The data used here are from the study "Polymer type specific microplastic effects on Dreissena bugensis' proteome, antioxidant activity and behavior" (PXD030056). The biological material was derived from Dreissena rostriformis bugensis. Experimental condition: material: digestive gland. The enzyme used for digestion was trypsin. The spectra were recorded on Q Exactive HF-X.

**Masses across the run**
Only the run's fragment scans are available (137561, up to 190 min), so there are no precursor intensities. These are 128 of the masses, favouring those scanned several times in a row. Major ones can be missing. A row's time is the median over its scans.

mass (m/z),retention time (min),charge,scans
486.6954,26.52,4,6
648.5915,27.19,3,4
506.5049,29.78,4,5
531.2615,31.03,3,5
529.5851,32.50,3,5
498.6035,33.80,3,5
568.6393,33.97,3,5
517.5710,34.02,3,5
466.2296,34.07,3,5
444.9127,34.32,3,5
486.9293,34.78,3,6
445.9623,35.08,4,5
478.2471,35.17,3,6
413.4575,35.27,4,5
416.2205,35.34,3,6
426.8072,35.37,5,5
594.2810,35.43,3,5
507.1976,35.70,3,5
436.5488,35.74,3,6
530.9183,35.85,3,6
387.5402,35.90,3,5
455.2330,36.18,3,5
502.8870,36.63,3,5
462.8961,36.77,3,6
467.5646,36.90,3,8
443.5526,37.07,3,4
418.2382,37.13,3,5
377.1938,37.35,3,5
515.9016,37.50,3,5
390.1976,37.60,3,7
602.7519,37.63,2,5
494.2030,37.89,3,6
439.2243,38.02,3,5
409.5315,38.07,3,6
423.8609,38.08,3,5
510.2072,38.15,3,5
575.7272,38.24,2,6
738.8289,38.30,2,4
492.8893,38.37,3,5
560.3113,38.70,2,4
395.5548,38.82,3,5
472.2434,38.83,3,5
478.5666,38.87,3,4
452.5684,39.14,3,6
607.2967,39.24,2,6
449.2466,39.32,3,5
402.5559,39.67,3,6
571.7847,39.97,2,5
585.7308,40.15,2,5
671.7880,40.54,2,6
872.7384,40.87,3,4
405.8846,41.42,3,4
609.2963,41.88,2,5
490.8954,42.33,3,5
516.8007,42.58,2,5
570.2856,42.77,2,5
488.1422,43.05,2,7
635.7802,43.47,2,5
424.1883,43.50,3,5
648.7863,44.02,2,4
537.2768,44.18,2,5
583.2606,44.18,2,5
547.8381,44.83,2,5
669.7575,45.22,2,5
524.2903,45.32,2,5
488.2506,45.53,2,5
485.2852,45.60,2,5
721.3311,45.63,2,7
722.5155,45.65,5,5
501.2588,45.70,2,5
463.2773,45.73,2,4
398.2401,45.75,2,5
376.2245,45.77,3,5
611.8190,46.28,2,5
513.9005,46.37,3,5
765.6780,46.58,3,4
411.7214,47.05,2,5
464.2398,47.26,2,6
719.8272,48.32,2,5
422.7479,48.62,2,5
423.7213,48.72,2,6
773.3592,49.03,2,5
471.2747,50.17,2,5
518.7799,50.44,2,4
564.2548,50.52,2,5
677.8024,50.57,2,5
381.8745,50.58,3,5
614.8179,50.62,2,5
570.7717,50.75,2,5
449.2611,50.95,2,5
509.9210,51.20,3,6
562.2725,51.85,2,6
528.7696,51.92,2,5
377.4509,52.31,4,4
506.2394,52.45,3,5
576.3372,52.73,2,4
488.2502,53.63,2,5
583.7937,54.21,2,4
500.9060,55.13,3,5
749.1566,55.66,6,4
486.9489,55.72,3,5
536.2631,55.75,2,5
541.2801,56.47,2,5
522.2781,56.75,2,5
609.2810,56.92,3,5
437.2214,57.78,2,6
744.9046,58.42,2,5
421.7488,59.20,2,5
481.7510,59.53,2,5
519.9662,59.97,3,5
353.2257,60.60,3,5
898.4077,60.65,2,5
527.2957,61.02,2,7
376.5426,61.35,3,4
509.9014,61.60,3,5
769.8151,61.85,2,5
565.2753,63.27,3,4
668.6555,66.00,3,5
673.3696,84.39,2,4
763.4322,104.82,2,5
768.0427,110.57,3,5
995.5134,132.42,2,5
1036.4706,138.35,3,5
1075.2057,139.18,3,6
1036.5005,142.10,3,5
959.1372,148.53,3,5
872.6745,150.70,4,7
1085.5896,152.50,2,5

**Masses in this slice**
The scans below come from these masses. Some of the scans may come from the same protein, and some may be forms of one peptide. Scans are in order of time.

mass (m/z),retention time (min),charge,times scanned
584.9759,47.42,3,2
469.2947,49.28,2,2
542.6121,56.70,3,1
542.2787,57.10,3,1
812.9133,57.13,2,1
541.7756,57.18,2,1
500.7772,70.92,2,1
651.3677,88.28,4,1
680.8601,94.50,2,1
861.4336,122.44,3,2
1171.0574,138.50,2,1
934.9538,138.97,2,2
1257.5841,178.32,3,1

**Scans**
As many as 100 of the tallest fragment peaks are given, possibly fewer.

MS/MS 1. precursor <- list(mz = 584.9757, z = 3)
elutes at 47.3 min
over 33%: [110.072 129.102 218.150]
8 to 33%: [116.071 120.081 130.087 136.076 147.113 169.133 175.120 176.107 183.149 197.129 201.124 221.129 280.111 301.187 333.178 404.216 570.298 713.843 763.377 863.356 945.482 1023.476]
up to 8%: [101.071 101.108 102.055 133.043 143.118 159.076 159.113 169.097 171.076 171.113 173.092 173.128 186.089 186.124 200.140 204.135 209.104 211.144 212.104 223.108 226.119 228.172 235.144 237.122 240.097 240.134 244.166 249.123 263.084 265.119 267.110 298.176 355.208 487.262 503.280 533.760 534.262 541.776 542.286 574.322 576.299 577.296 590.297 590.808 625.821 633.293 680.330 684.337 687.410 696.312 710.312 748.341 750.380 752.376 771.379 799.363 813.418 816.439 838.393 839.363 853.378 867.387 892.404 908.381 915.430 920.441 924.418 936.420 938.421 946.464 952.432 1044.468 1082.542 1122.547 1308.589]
Putative peptide: KVVASDAHEELAVADAK
Certainty: very high, 99%
Source protein: Nucleolar protein 58 (DPMN_188013, A0A9D4DPC5, Dreissena polymorpha)
Peak labels:
mz,ion
101.108,a1
102.055,Imm-E
110.072,Imm-H
129.102,y1-H2O
130.087,y1-NH3
147.113,y1
200.140,y2-H2O
201.124,y2-NH3
211.144,b2-NH3
218.150,y2
228.172,b2
333.178,y3
404.216,y4
503.280,y5
533.760,b10(2+)
534.262,b10(2+)+i
541.776,y10(2+)
574.322,y6
577.296,y11(2+)
590.297,b11(2+)
625.821,b12(2+)
687.410,y7
713.843,y14(2+)
763.377,y15(2+)
816.439,y8
920.441,b9-NH3
945.482,y9
1082.542,y10

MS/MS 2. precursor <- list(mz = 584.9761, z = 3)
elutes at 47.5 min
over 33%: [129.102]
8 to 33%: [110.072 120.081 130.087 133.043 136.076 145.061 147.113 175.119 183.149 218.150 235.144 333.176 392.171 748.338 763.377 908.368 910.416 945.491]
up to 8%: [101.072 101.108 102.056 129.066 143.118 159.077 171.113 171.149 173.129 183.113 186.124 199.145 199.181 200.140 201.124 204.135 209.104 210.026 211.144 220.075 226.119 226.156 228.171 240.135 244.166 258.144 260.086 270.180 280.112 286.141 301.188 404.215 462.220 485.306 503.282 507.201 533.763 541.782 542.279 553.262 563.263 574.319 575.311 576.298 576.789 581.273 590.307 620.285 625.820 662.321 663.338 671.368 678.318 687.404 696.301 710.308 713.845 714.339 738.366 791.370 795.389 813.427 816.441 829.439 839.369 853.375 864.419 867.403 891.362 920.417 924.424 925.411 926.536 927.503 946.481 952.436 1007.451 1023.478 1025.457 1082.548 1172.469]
Same precursor as scan 1 and at about the same time. The peaks in common include that scan's y6, y7, y8, y9, y10, y10(2+), y14(2+) and y15(2+).
Putative peptide: KVVASDAHEELAVADAK
Certainty: very high, 99%
Source protein: Nucleolar protein 58 (DPMN_188013, A0A9D4DPC5, Dreissena polymorpha)
Peak labels:
mz,ion
101.108,a1
102.056,Imm-E
110.072,Imm-H
129.102,y1-H2O
130.087,y1-NH3
147.113,y1
200.140,y2-H2O
201.124,y2-NH3
211.144,b2-NH3
218.150,y2
228.171,b2
240.135,internal VAS-H2O
258.144,internal VAS
270.180,internal VVA
286.141,internal VAD
333.176,y3
404.215,y4
485.306,b5
503.282,y5
533.763,b10(2+)
541.782,y10(2+)
542.279,y16(3+)
574.319,y6
590.307,b11(2+)
625.820,b12(2+)
671.368,b7
678.318,y13(2+)
687.404,y7
713.845,y14(2+)
763.377,y15(2+)
795.389,b16-NH3(2+)
816.441,y8
945.491,y9
1082.548,y10

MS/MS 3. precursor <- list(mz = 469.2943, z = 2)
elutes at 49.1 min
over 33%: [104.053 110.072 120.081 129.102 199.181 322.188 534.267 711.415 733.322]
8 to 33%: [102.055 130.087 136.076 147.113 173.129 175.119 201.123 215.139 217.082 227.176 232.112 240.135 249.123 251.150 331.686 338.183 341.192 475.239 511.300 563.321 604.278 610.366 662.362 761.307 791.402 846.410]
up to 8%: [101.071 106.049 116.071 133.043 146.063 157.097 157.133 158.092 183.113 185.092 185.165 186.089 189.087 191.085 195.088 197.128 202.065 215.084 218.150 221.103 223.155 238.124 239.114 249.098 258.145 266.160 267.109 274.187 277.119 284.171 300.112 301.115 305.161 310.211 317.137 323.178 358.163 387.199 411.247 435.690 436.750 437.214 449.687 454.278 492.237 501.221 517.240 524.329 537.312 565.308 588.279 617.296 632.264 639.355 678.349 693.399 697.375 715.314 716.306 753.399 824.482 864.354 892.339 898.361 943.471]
Putative peptide: IITVGIGHK
Certainty: very high, 99%
Source protein: VWFA domain-containing protein (DPMN_023644, A0A9D4LQ36, Dreissena polymorpha)
Peak labels:
mz,ion
110.072,Imm-H
129.102,y1-H2O
130.087,y1-NH3
147.113,y1
199.181,a2
227.176,b2
240.135,internal TVG-H2O
258.145,internal TVG
266.160,y2-H2O
284.171,y2
310.211,b3-H2O
341.192,y3
454.278,y4
511.300,y5
610.366,y6
693.399,y7-H2O
711.415,y7

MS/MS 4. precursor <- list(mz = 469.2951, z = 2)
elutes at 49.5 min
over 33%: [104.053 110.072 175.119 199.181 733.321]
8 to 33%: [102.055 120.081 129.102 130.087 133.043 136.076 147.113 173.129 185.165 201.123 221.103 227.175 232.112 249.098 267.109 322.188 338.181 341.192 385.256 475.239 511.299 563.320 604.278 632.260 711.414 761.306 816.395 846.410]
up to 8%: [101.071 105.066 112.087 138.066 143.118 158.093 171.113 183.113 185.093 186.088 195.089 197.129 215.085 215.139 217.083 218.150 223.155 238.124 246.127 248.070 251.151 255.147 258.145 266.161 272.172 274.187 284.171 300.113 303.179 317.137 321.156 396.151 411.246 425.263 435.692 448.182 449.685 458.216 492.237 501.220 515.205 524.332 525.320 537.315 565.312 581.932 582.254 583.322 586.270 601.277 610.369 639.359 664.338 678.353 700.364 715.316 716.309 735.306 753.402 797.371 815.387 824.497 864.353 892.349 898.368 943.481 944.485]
The same precursor as scan 3 and at about the same time. The peaks in common include that scan's b2, y1, y2, y3, y5, y6 and y7.
Putative peptide: IITVGIGHK
Certainty: very high, 99%
Source protein: VWFA domain-containing protein (DPMN_023644, A0A9D4LQ36, Dreissena polymorpha)
Peak labels:
mz,ion
110.072,Imm-H
129.102,y1-H2O
130.087,y1-NH3
147.113,y1
199.181,a2
227.175,b2
258.145,internal TVG
266.161,y2-H2O
284.171,y2
341.192,y3
511.299,y5
610.369,y6
711.414,y7
824.497,y8

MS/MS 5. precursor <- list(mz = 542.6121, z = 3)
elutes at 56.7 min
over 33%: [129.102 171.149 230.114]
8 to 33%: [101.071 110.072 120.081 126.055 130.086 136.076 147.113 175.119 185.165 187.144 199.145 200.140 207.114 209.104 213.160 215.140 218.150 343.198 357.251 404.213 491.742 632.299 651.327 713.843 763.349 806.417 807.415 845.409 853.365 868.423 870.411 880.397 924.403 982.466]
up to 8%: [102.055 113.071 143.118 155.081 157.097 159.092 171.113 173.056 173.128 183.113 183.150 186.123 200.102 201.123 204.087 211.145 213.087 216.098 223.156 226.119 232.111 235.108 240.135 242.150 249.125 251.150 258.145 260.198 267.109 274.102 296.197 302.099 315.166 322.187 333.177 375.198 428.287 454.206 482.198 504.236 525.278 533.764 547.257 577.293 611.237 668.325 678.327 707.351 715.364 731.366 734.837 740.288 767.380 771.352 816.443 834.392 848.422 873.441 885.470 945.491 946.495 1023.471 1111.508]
Putative peptide: VVASDAHEELAVADAK via the M+1 peak
Certainty: very high, 99%
Source protein: Nucleolar protein 58 (DPMN_188013, A0A9D4DPC5, Dreissena polymorpha)
Peak labels:
mz,ion
102.055,Imm-E
110.072,Imm-H
129.102,y1-H2O
130.086,y1-NH3
147.113,y1
171.149,a2
199.145,b2
200.140,y2-H2O
201.123,y2-NH3
218.150,y2
240.135,internal VAS-H2O
242.150,internal AVA
258.145,internal VAS
274.102,internal ASD
315.166,y3-H2O
333.177,y3
404.213,y4
577.293,y11(2+)
678.327,y13(2+)
713.843,y14(2+)
816.443,y8
945.491,y9
946.495,y9+i

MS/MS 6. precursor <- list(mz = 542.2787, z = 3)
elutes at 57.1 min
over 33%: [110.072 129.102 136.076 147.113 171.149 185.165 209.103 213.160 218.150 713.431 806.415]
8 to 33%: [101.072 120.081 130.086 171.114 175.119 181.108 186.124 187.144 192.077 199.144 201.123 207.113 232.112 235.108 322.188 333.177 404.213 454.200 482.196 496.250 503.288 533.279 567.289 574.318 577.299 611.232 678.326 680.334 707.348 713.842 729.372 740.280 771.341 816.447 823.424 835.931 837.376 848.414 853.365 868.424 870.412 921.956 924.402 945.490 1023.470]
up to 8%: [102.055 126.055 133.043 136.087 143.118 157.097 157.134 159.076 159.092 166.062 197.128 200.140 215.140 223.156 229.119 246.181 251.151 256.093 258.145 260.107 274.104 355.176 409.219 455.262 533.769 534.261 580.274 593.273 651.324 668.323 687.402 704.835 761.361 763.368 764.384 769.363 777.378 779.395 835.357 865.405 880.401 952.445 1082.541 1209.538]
Against scan 1, this peptide measures about 128.09 Da lighter. The peaks in common include that scan's y6, y7, y8, y9, y10, y11(2+), y14(2+) and y15(2+).
Putative peptide: VVASDAHEELAVADAK
Certainty: very high, 99%
Source protein: Nucleolar protein 58 (DPMN_188013, A0A9D4DPC5, Dreissena polymorpha)
Peak labels:
mz,ion
102.055,Imm-E
110.072,Imm-H
129.102,y1-H2O
130.086,y1-NH3
147.113,y1
171.149,a2
199.144,b2
200.140,y2-H2O
201.123,y2-NH3
218.150,y2
256.093,internal ASD-H2O
258.145,internal VAS
274.104,internal ASD
333.177,y3
404.213,y4
503.288,y5
574.318,y6
577.299,y11(2+)
678.326,y13(2+)
680.334,b7
687.402,y7
704.835,y14-H2O(2+)
713.842,y14(2+)
763.368,y15(2+)
816.447,y8
945.490,y9
1082.541,y10

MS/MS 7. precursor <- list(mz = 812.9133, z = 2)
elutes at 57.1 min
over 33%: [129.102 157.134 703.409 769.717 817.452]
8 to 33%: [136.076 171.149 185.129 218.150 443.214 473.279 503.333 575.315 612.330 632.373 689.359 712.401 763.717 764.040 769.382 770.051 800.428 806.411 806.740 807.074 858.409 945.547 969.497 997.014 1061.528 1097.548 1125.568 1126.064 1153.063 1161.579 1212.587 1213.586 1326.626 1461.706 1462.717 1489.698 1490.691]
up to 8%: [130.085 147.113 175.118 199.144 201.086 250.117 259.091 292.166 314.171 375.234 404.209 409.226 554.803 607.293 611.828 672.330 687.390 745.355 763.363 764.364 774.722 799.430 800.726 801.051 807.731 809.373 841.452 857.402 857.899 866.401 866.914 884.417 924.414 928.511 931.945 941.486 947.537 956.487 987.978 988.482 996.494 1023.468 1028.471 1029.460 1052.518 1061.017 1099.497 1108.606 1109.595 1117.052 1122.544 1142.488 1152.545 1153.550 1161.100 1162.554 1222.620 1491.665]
The same neutral mass as scan 6, at another charge and at about the same time. Recurring here: that scan's b2, y1, y2 and y4.
Putative peptide: VVASDAHEELAVADAK
Certainty: high, 90%
Source protein: Nucleolar protein 58 (DPMN_188013, A0A9D4DPC5, Dreissena polymorpha)
Peak labels:
mz,ion
129.102,y1-H2O
130.085,y1-NH3
147.113,y1
171.149,a2
199.144,b2
218.150,y2
404.209,y4
799.430,y8-NH3
809.373,b8
1122.544,b11

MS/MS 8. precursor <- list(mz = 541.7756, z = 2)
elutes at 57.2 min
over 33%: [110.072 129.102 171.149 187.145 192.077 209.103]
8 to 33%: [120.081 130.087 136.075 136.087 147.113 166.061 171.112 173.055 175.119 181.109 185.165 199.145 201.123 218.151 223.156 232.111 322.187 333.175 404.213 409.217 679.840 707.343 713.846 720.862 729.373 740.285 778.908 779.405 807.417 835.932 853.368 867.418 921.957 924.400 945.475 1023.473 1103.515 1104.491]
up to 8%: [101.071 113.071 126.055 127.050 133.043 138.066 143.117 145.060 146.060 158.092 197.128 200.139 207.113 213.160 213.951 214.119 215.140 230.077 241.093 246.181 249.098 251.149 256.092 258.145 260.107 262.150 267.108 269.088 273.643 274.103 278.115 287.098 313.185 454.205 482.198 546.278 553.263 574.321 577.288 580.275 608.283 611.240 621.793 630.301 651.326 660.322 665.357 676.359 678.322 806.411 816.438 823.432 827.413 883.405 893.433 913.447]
Compared with scan 7, this peptide measures about 542.28 Da lighter. Recurring here: scan 7's y1, y2 and y4. Shifted by that mass: scan 7's b11 to 580.275 (b5 here).
Putative peptide: HEELAVADAK
Certainty: high, 95%
Source protein: Nucleolar protein 58 (DPMN_188013, A0A9D4DPC5, Dreissena polymorpha)
Peak labels:
mz,ion
110.072,Imm-H
129.102,y1-H2O
130.087,y1-NH3
147.113,y1
200.139,y2-H2O
201.123,y2-NH3
218.151,y2
249.098,b2-H2O
267.108,b2
333.175,y3
404.213,y4
574.321,y6
580.275,b5
816.438,y8
945.475,y9

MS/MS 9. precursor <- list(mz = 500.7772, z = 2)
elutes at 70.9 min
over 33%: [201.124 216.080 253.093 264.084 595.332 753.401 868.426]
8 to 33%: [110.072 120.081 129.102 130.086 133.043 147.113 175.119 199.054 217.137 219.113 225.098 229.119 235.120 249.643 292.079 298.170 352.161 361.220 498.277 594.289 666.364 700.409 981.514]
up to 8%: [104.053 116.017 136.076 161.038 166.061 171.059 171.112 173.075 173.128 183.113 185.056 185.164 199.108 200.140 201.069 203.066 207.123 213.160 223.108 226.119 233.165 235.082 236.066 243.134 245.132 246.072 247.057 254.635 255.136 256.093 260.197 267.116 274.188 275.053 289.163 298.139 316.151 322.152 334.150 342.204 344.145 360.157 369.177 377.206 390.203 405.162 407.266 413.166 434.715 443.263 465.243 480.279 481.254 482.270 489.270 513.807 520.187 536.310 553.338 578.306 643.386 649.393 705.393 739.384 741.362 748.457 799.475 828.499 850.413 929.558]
Putative peptide: DHVIEFIK
Certainty: very high, 99%
Source protein: VWFA domain-containing protein (DPMN_023644, A0A9D4LQ36, Dreissena polymorpha)
Peak labels:
mz,ion
110.072,Imm-H
120.081,Imm-F
129.102,y1-H2O
130.086,y1-NH3
147.113,y1
225.098,a2
235.082,b2-H2O
253.093,b2
260.197,y2
334.150,b3-H2O
352.161,b3
407.266,y3
443.263,y7(2+)
465.243,b4
536.310,y4
594.289,b5
649.393,y5
741.362,b6
748.457,y6

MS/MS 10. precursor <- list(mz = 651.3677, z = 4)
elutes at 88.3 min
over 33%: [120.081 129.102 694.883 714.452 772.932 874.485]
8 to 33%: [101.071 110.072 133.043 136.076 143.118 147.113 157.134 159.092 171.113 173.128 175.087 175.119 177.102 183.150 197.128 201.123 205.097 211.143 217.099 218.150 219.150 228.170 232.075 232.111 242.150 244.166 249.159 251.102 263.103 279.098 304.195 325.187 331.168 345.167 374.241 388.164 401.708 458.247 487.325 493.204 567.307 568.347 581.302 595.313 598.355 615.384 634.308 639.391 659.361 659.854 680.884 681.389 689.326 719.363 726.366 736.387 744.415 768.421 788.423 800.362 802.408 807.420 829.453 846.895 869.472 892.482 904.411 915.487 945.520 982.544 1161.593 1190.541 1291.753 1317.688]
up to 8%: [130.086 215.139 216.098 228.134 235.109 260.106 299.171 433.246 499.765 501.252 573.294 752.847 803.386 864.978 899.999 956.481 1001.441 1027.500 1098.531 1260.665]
Putative peptide: VALIAFSNEAVVKIHLN[Deamidated]QYSTRK
Certainty: very low, 20%
Close rivals: VALIAFSNEAVVKIHLNQ[Deamidated]YSTRK [very low, 10%]; VALIAFSNEAVVKIHLNQYSTR[Deamidated]K [very low, 10%]
Same sequence; the site is what is uncertain.
Source protein: VWFA domain-containing protein (DPMN_023644, A0A9D4LQ36, Dreissena polymorpha), if the peptide is right
Peak labels, taking the likeliest candidate:
mz,ion
101.071,Imm-Q
110.072,Imm-H
120.081,Imm-F
129.102,y1-H2O
130.086,y1-NH3
136.076,Imm-Y
143.118,a2
147.113,y1
171.113,b2
615.384,b6
694.883,y11(2+)
744.415,y12(2+)
945.520,b9
1260.665,y10

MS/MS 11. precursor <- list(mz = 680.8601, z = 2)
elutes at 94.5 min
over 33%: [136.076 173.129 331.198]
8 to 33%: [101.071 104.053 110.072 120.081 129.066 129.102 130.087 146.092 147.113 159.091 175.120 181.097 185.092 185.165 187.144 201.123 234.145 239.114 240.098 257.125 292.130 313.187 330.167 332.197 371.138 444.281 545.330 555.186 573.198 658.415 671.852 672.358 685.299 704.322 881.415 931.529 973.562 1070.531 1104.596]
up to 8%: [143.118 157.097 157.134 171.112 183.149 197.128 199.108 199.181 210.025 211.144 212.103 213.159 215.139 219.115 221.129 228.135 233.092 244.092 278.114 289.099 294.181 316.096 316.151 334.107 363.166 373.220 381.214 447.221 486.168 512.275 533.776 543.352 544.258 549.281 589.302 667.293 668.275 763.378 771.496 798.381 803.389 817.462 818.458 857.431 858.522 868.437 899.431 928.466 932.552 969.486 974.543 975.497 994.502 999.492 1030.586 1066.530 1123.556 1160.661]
Putative peptide: QQMDSLITLPSK
Certainty: very high, 99%
Source protein: Nucleolar protein 58 (DPMN_188013, A0A9D4DPC5, Dreissena polymorpha)
Peak labels:
mz,ion
101.071,a1
104.053,Imm-M
129.102,y1-H2O
130.087,y1-NH3
147.113,y1
234.145,y2
239.114,b2-H2O
240.098,b2-NH3
257.125,b2
313.187,y3-H2O
316.096,internal MDS-H2O
316.151,internal DSL
331.198,y3
334.107,internal MDS
371.138,b3-NH3
444.281,y4
486.168,b4-NH3
545.330,y5
573.198,b5-NH3
658.415,y6
671.852,precursor-H2O(2+)
672.358,precursor-H2O(2+)+i
685.299,b6-H2O
771.496,y7
798.381,b7-H2O
858.522,y8
899.431,b8-H2O
973.562,y9
1104.596,y10

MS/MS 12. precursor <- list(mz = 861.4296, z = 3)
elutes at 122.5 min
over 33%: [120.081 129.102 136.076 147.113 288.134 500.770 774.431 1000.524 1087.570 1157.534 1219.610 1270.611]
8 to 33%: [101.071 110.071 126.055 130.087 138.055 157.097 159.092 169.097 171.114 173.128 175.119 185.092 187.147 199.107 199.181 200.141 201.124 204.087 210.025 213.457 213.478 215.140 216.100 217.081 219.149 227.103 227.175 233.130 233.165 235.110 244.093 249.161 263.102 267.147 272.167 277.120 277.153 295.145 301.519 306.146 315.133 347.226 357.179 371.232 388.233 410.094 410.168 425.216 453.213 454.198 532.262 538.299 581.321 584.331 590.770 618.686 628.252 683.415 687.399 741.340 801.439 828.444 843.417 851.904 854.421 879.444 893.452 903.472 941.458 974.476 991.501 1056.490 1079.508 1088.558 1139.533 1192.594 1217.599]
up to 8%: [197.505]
Putative peptide: LKESE[Methyl]NLYLDFESPDTANELLK
Certainty: very low, 30%
Close rivals: LKE[Methyl]SENLYLDFESPDTANELLK [very low, 5%]
Same sequence; the site is what is uncertain.
Source protein: Nucleolar protein 58 (DPMN_188013, A0A9D4DPC5, Dreissena polymorpha), if the peptide is right
Peak labels, taking the likeliest candidate:
mz,ion
120.081,Imm-F
129.102,y1-H2O
130.087,y1-NH3
136.076,Imm-Y
147.113,y1
187.147,y3(2+)
357.179,internal NEL
371.232,b3
500.770,y9(2+)
628.252,internal PDTANE
687.399,y6
828.444,b7
903.472,y8
974.476,b8-NH3
991.501,b8
1000.524,y9
1087.570,y10
1219.610,b10

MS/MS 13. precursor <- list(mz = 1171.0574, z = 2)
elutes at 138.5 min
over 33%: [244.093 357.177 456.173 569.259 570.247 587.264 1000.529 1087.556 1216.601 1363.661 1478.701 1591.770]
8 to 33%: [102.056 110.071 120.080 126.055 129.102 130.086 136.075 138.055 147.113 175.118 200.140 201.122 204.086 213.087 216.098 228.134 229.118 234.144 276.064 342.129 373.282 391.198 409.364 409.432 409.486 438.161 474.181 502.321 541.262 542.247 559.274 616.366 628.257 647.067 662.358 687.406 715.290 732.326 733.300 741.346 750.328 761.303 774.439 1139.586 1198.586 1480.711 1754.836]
Putative peptide: E[Methyl]SENLYLDFESPDTANELLK
Certainty: moderate, 80%
Close rivals: ESE[Methyl]NLYLDFESPDTANELLK [very low, 10%]
Same sequence; the site is what is uncertain.
Source protein: Nucleolar protein 58 (DPMN_188013, A0A9D4DPC5, Dreissena polymorpha)
Peak labels, taking the likeliest candidate:
mz,ion
102.056,Imm-E
120.080,Imm-F
129.102,y1-H2O
130.086,y1-NH3
136.075,Imm-Y
147.113,y1
200.140,internal NL-CO
201.122,internal LD-CO
213.087,b2-H2O
216.098,internal EN-CO
228.134,internal NL
229.118,internal LD
244.093,internal EN
342.129,b3-H2O
357.177,internal ENL
373.282,y3
391.198,internal NLY
456.173,b4-H2O
474.181,b4
502.321,y4
559.274,a5
569.259,b5-H2O
570.247,b5-NH3
587.264,b5
616.366,y5
628.257,internal PDTANE
687.406,y6
732.326,b6-H2O
733.300,b6-NH3
750.328,b6
1000.529,y9
1087.556,y10
1198.586,y11-H2O
1216.601,y11
1363.661,y12
1478.701,y13
1591.770,y14
1754.836,y15

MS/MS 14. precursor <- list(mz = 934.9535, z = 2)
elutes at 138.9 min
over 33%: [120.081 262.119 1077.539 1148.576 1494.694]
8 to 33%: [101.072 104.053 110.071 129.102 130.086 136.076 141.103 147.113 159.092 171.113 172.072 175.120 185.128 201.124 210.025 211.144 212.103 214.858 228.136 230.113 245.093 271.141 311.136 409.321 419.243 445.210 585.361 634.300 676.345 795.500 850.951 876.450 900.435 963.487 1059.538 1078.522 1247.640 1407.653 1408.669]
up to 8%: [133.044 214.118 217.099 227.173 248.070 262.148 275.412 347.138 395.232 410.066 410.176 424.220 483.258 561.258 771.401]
Putative peptide: FNLSC[Carbamidomethyl]VANSSIQELMR
Certainty: very high, 99%
Source protein: Nucleolar protein 58 (DPMN_188013, A0A9D4DPC5, Dreissena polymorpha)
Peak labels:
mz,ion
101.072,Imm-Q
104.053,Imm-M
120.081,Imm-F
133.044,Imm-C(cam)
171.113,internal VA
175.120,y1
201.124,internal LS
228.136,internal NL
245.093,b2-NH3
248.070,internal SC[Carbamidomethyl]
262.119,b2
347.138,internal SC[Carbamidomethyl]V
419.243,y3
445.210,b4-NH3
676.345,y5
876.450,y7
963.487,y8
1059.538,y9-H2O
1077.539,y9
1148.576,y10
1247.640,y11
1407.653,y12
1494.694,y13

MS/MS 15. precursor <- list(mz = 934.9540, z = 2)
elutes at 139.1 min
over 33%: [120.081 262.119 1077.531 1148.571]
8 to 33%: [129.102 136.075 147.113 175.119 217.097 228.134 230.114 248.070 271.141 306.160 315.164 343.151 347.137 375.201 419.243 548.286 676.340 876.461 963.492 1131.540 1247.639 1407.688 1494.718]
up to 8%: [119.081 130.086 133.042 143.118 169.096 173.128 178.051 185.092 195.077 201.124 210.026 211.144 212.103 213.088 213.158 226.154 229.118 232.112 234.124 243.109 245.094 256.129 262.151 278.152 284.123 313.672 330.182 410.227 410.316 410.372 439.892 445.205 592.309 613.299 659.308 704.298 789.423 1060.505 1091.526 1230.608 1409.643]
Same precursor as scan 14 and at about the same time. The peaks in common include scan 14's y3, y5, y7, y8, y9, y10, y11 and y13.
Putative peptide: FNLSC[Carbamidomethyl]VANSSIQELMR
Certainty: very high, 99%
Source protein: Nucleolar protein 58 (DPMN_188013, A0A9D4DPC5, Dreissena polymorpha)
Peak labels:
mz,ion
120.081,Imm-F
133.042,Imm-C(cam)
173.128,internal LS-CO
175.119,y1
201.124,internal LS
228.134,internal NL
234.124,a2
245.094,b2-NH3
248.070,internal SC[Carbamidomethyl]
262.119,b2
306.160,y2
315.164,internal NLS
347.137,internal SC[Carbamidomethyl]V
375.201,b3
419.243,y3
445.205,b4-NH3
548.286,y4
676.340,y5
704.298,b6-NH3
789.423,y6
876.461,y7
963.492,y8
1060.505,y9-NH3
1077.531,y9
1131.540,y10-NH3
1148.571,y10
1230.608,y11-NH3
1247.639,y11
1407.688,y12
1494.718,y13

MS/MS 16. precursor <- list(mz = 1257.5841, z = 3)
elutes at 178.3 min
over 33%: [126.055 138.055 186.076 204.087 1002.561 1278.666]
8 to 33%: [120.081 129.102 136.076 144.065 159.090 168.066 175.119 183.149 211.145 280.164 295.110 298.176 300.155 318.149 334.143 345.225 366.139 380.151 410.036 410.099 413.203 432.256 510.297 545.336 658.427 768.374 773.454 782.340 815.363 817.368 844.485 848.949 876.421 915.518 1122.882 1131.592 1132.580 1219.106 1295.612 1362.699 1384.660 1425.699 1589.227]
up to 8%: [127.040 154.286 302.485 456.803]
Putative peptide: no peptide assigned

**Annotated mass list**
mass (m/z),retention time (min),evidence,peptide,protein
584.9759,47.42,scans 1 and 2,KVVASDAHEELAVADAK,Nucleolar protein 58 (A0A9D4DPC5)
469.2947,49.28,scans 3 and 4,IITVGIGHK,VWFA domain-containing protein (A0A9D4LQ36)
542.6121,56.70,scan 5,VVASDAHEELAVADAK via the M+1 peak,Nucleolar protein 58 (A0A9D4DPC5)
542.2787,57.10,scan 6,VVASDAHEELAVADAK,Nucleolar protein 58 (A0A9D4DPC5)
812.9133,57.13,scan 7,VVASDAHEELAVADAK,Nucleolar protein 58 (A0A9D4DPC5)
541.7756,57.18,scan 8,HEELAVADAK,Nucleolar protein 58 (A0A9D4DPC5)
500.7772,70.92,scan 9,DHVIEFIK,VWFA domain-containing protein (A0A9D4LQ36)
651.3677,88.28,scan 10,VALIAFSNEAVVKIHLN[Deamidated]QYSTRK (only a guess),"VWFA domain-containing protein (A0A9D4LQ36), if the peptide is right"
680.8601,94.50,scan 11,QQMDSLITLPSK,Nucleolar protein 58 (A0A9D4DPC5)
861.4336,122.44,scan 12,LKESE[Methyl]NLYLDFESPDTANELLK (only a guess),"Nucleolar protein 58 (A0A9D4DPC5), if the peptide is right"
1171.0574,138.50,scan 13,E[Methyl]SENLYLDFESPDTANELLK (site uncertain),Nucleolar protein 58 (A0A9D4DPC5)
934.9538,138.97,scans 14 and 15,FNLSC[Carbamidomethyl]VANSSIQELMR,Nucleolar protein 58 (A0A9D4DPC5)
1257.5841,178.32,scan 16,no label,-

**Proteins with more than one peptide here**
- Scans 1, 2, 5, 6, 7, 8, 11, 13, 14 and 15: 6 peptides of Nucleolar protein 58 (DPMN_188013, A0A9D4DPC5, Dreissena polymorpha). These scans cover residues 24-43, 78-94, 103-118 and 122-133 of its 526 residues. Scan 12 may belong here too.
- Scans 3, 4 and 9: 2 peptides of VWFA domain-containing protein (DPMN_023644, A0A9D4LQ36, Dreissena polymorpha). These scans cover residues 177-185 and 477-484 of its 637 residues. Scan 10 may belong here too.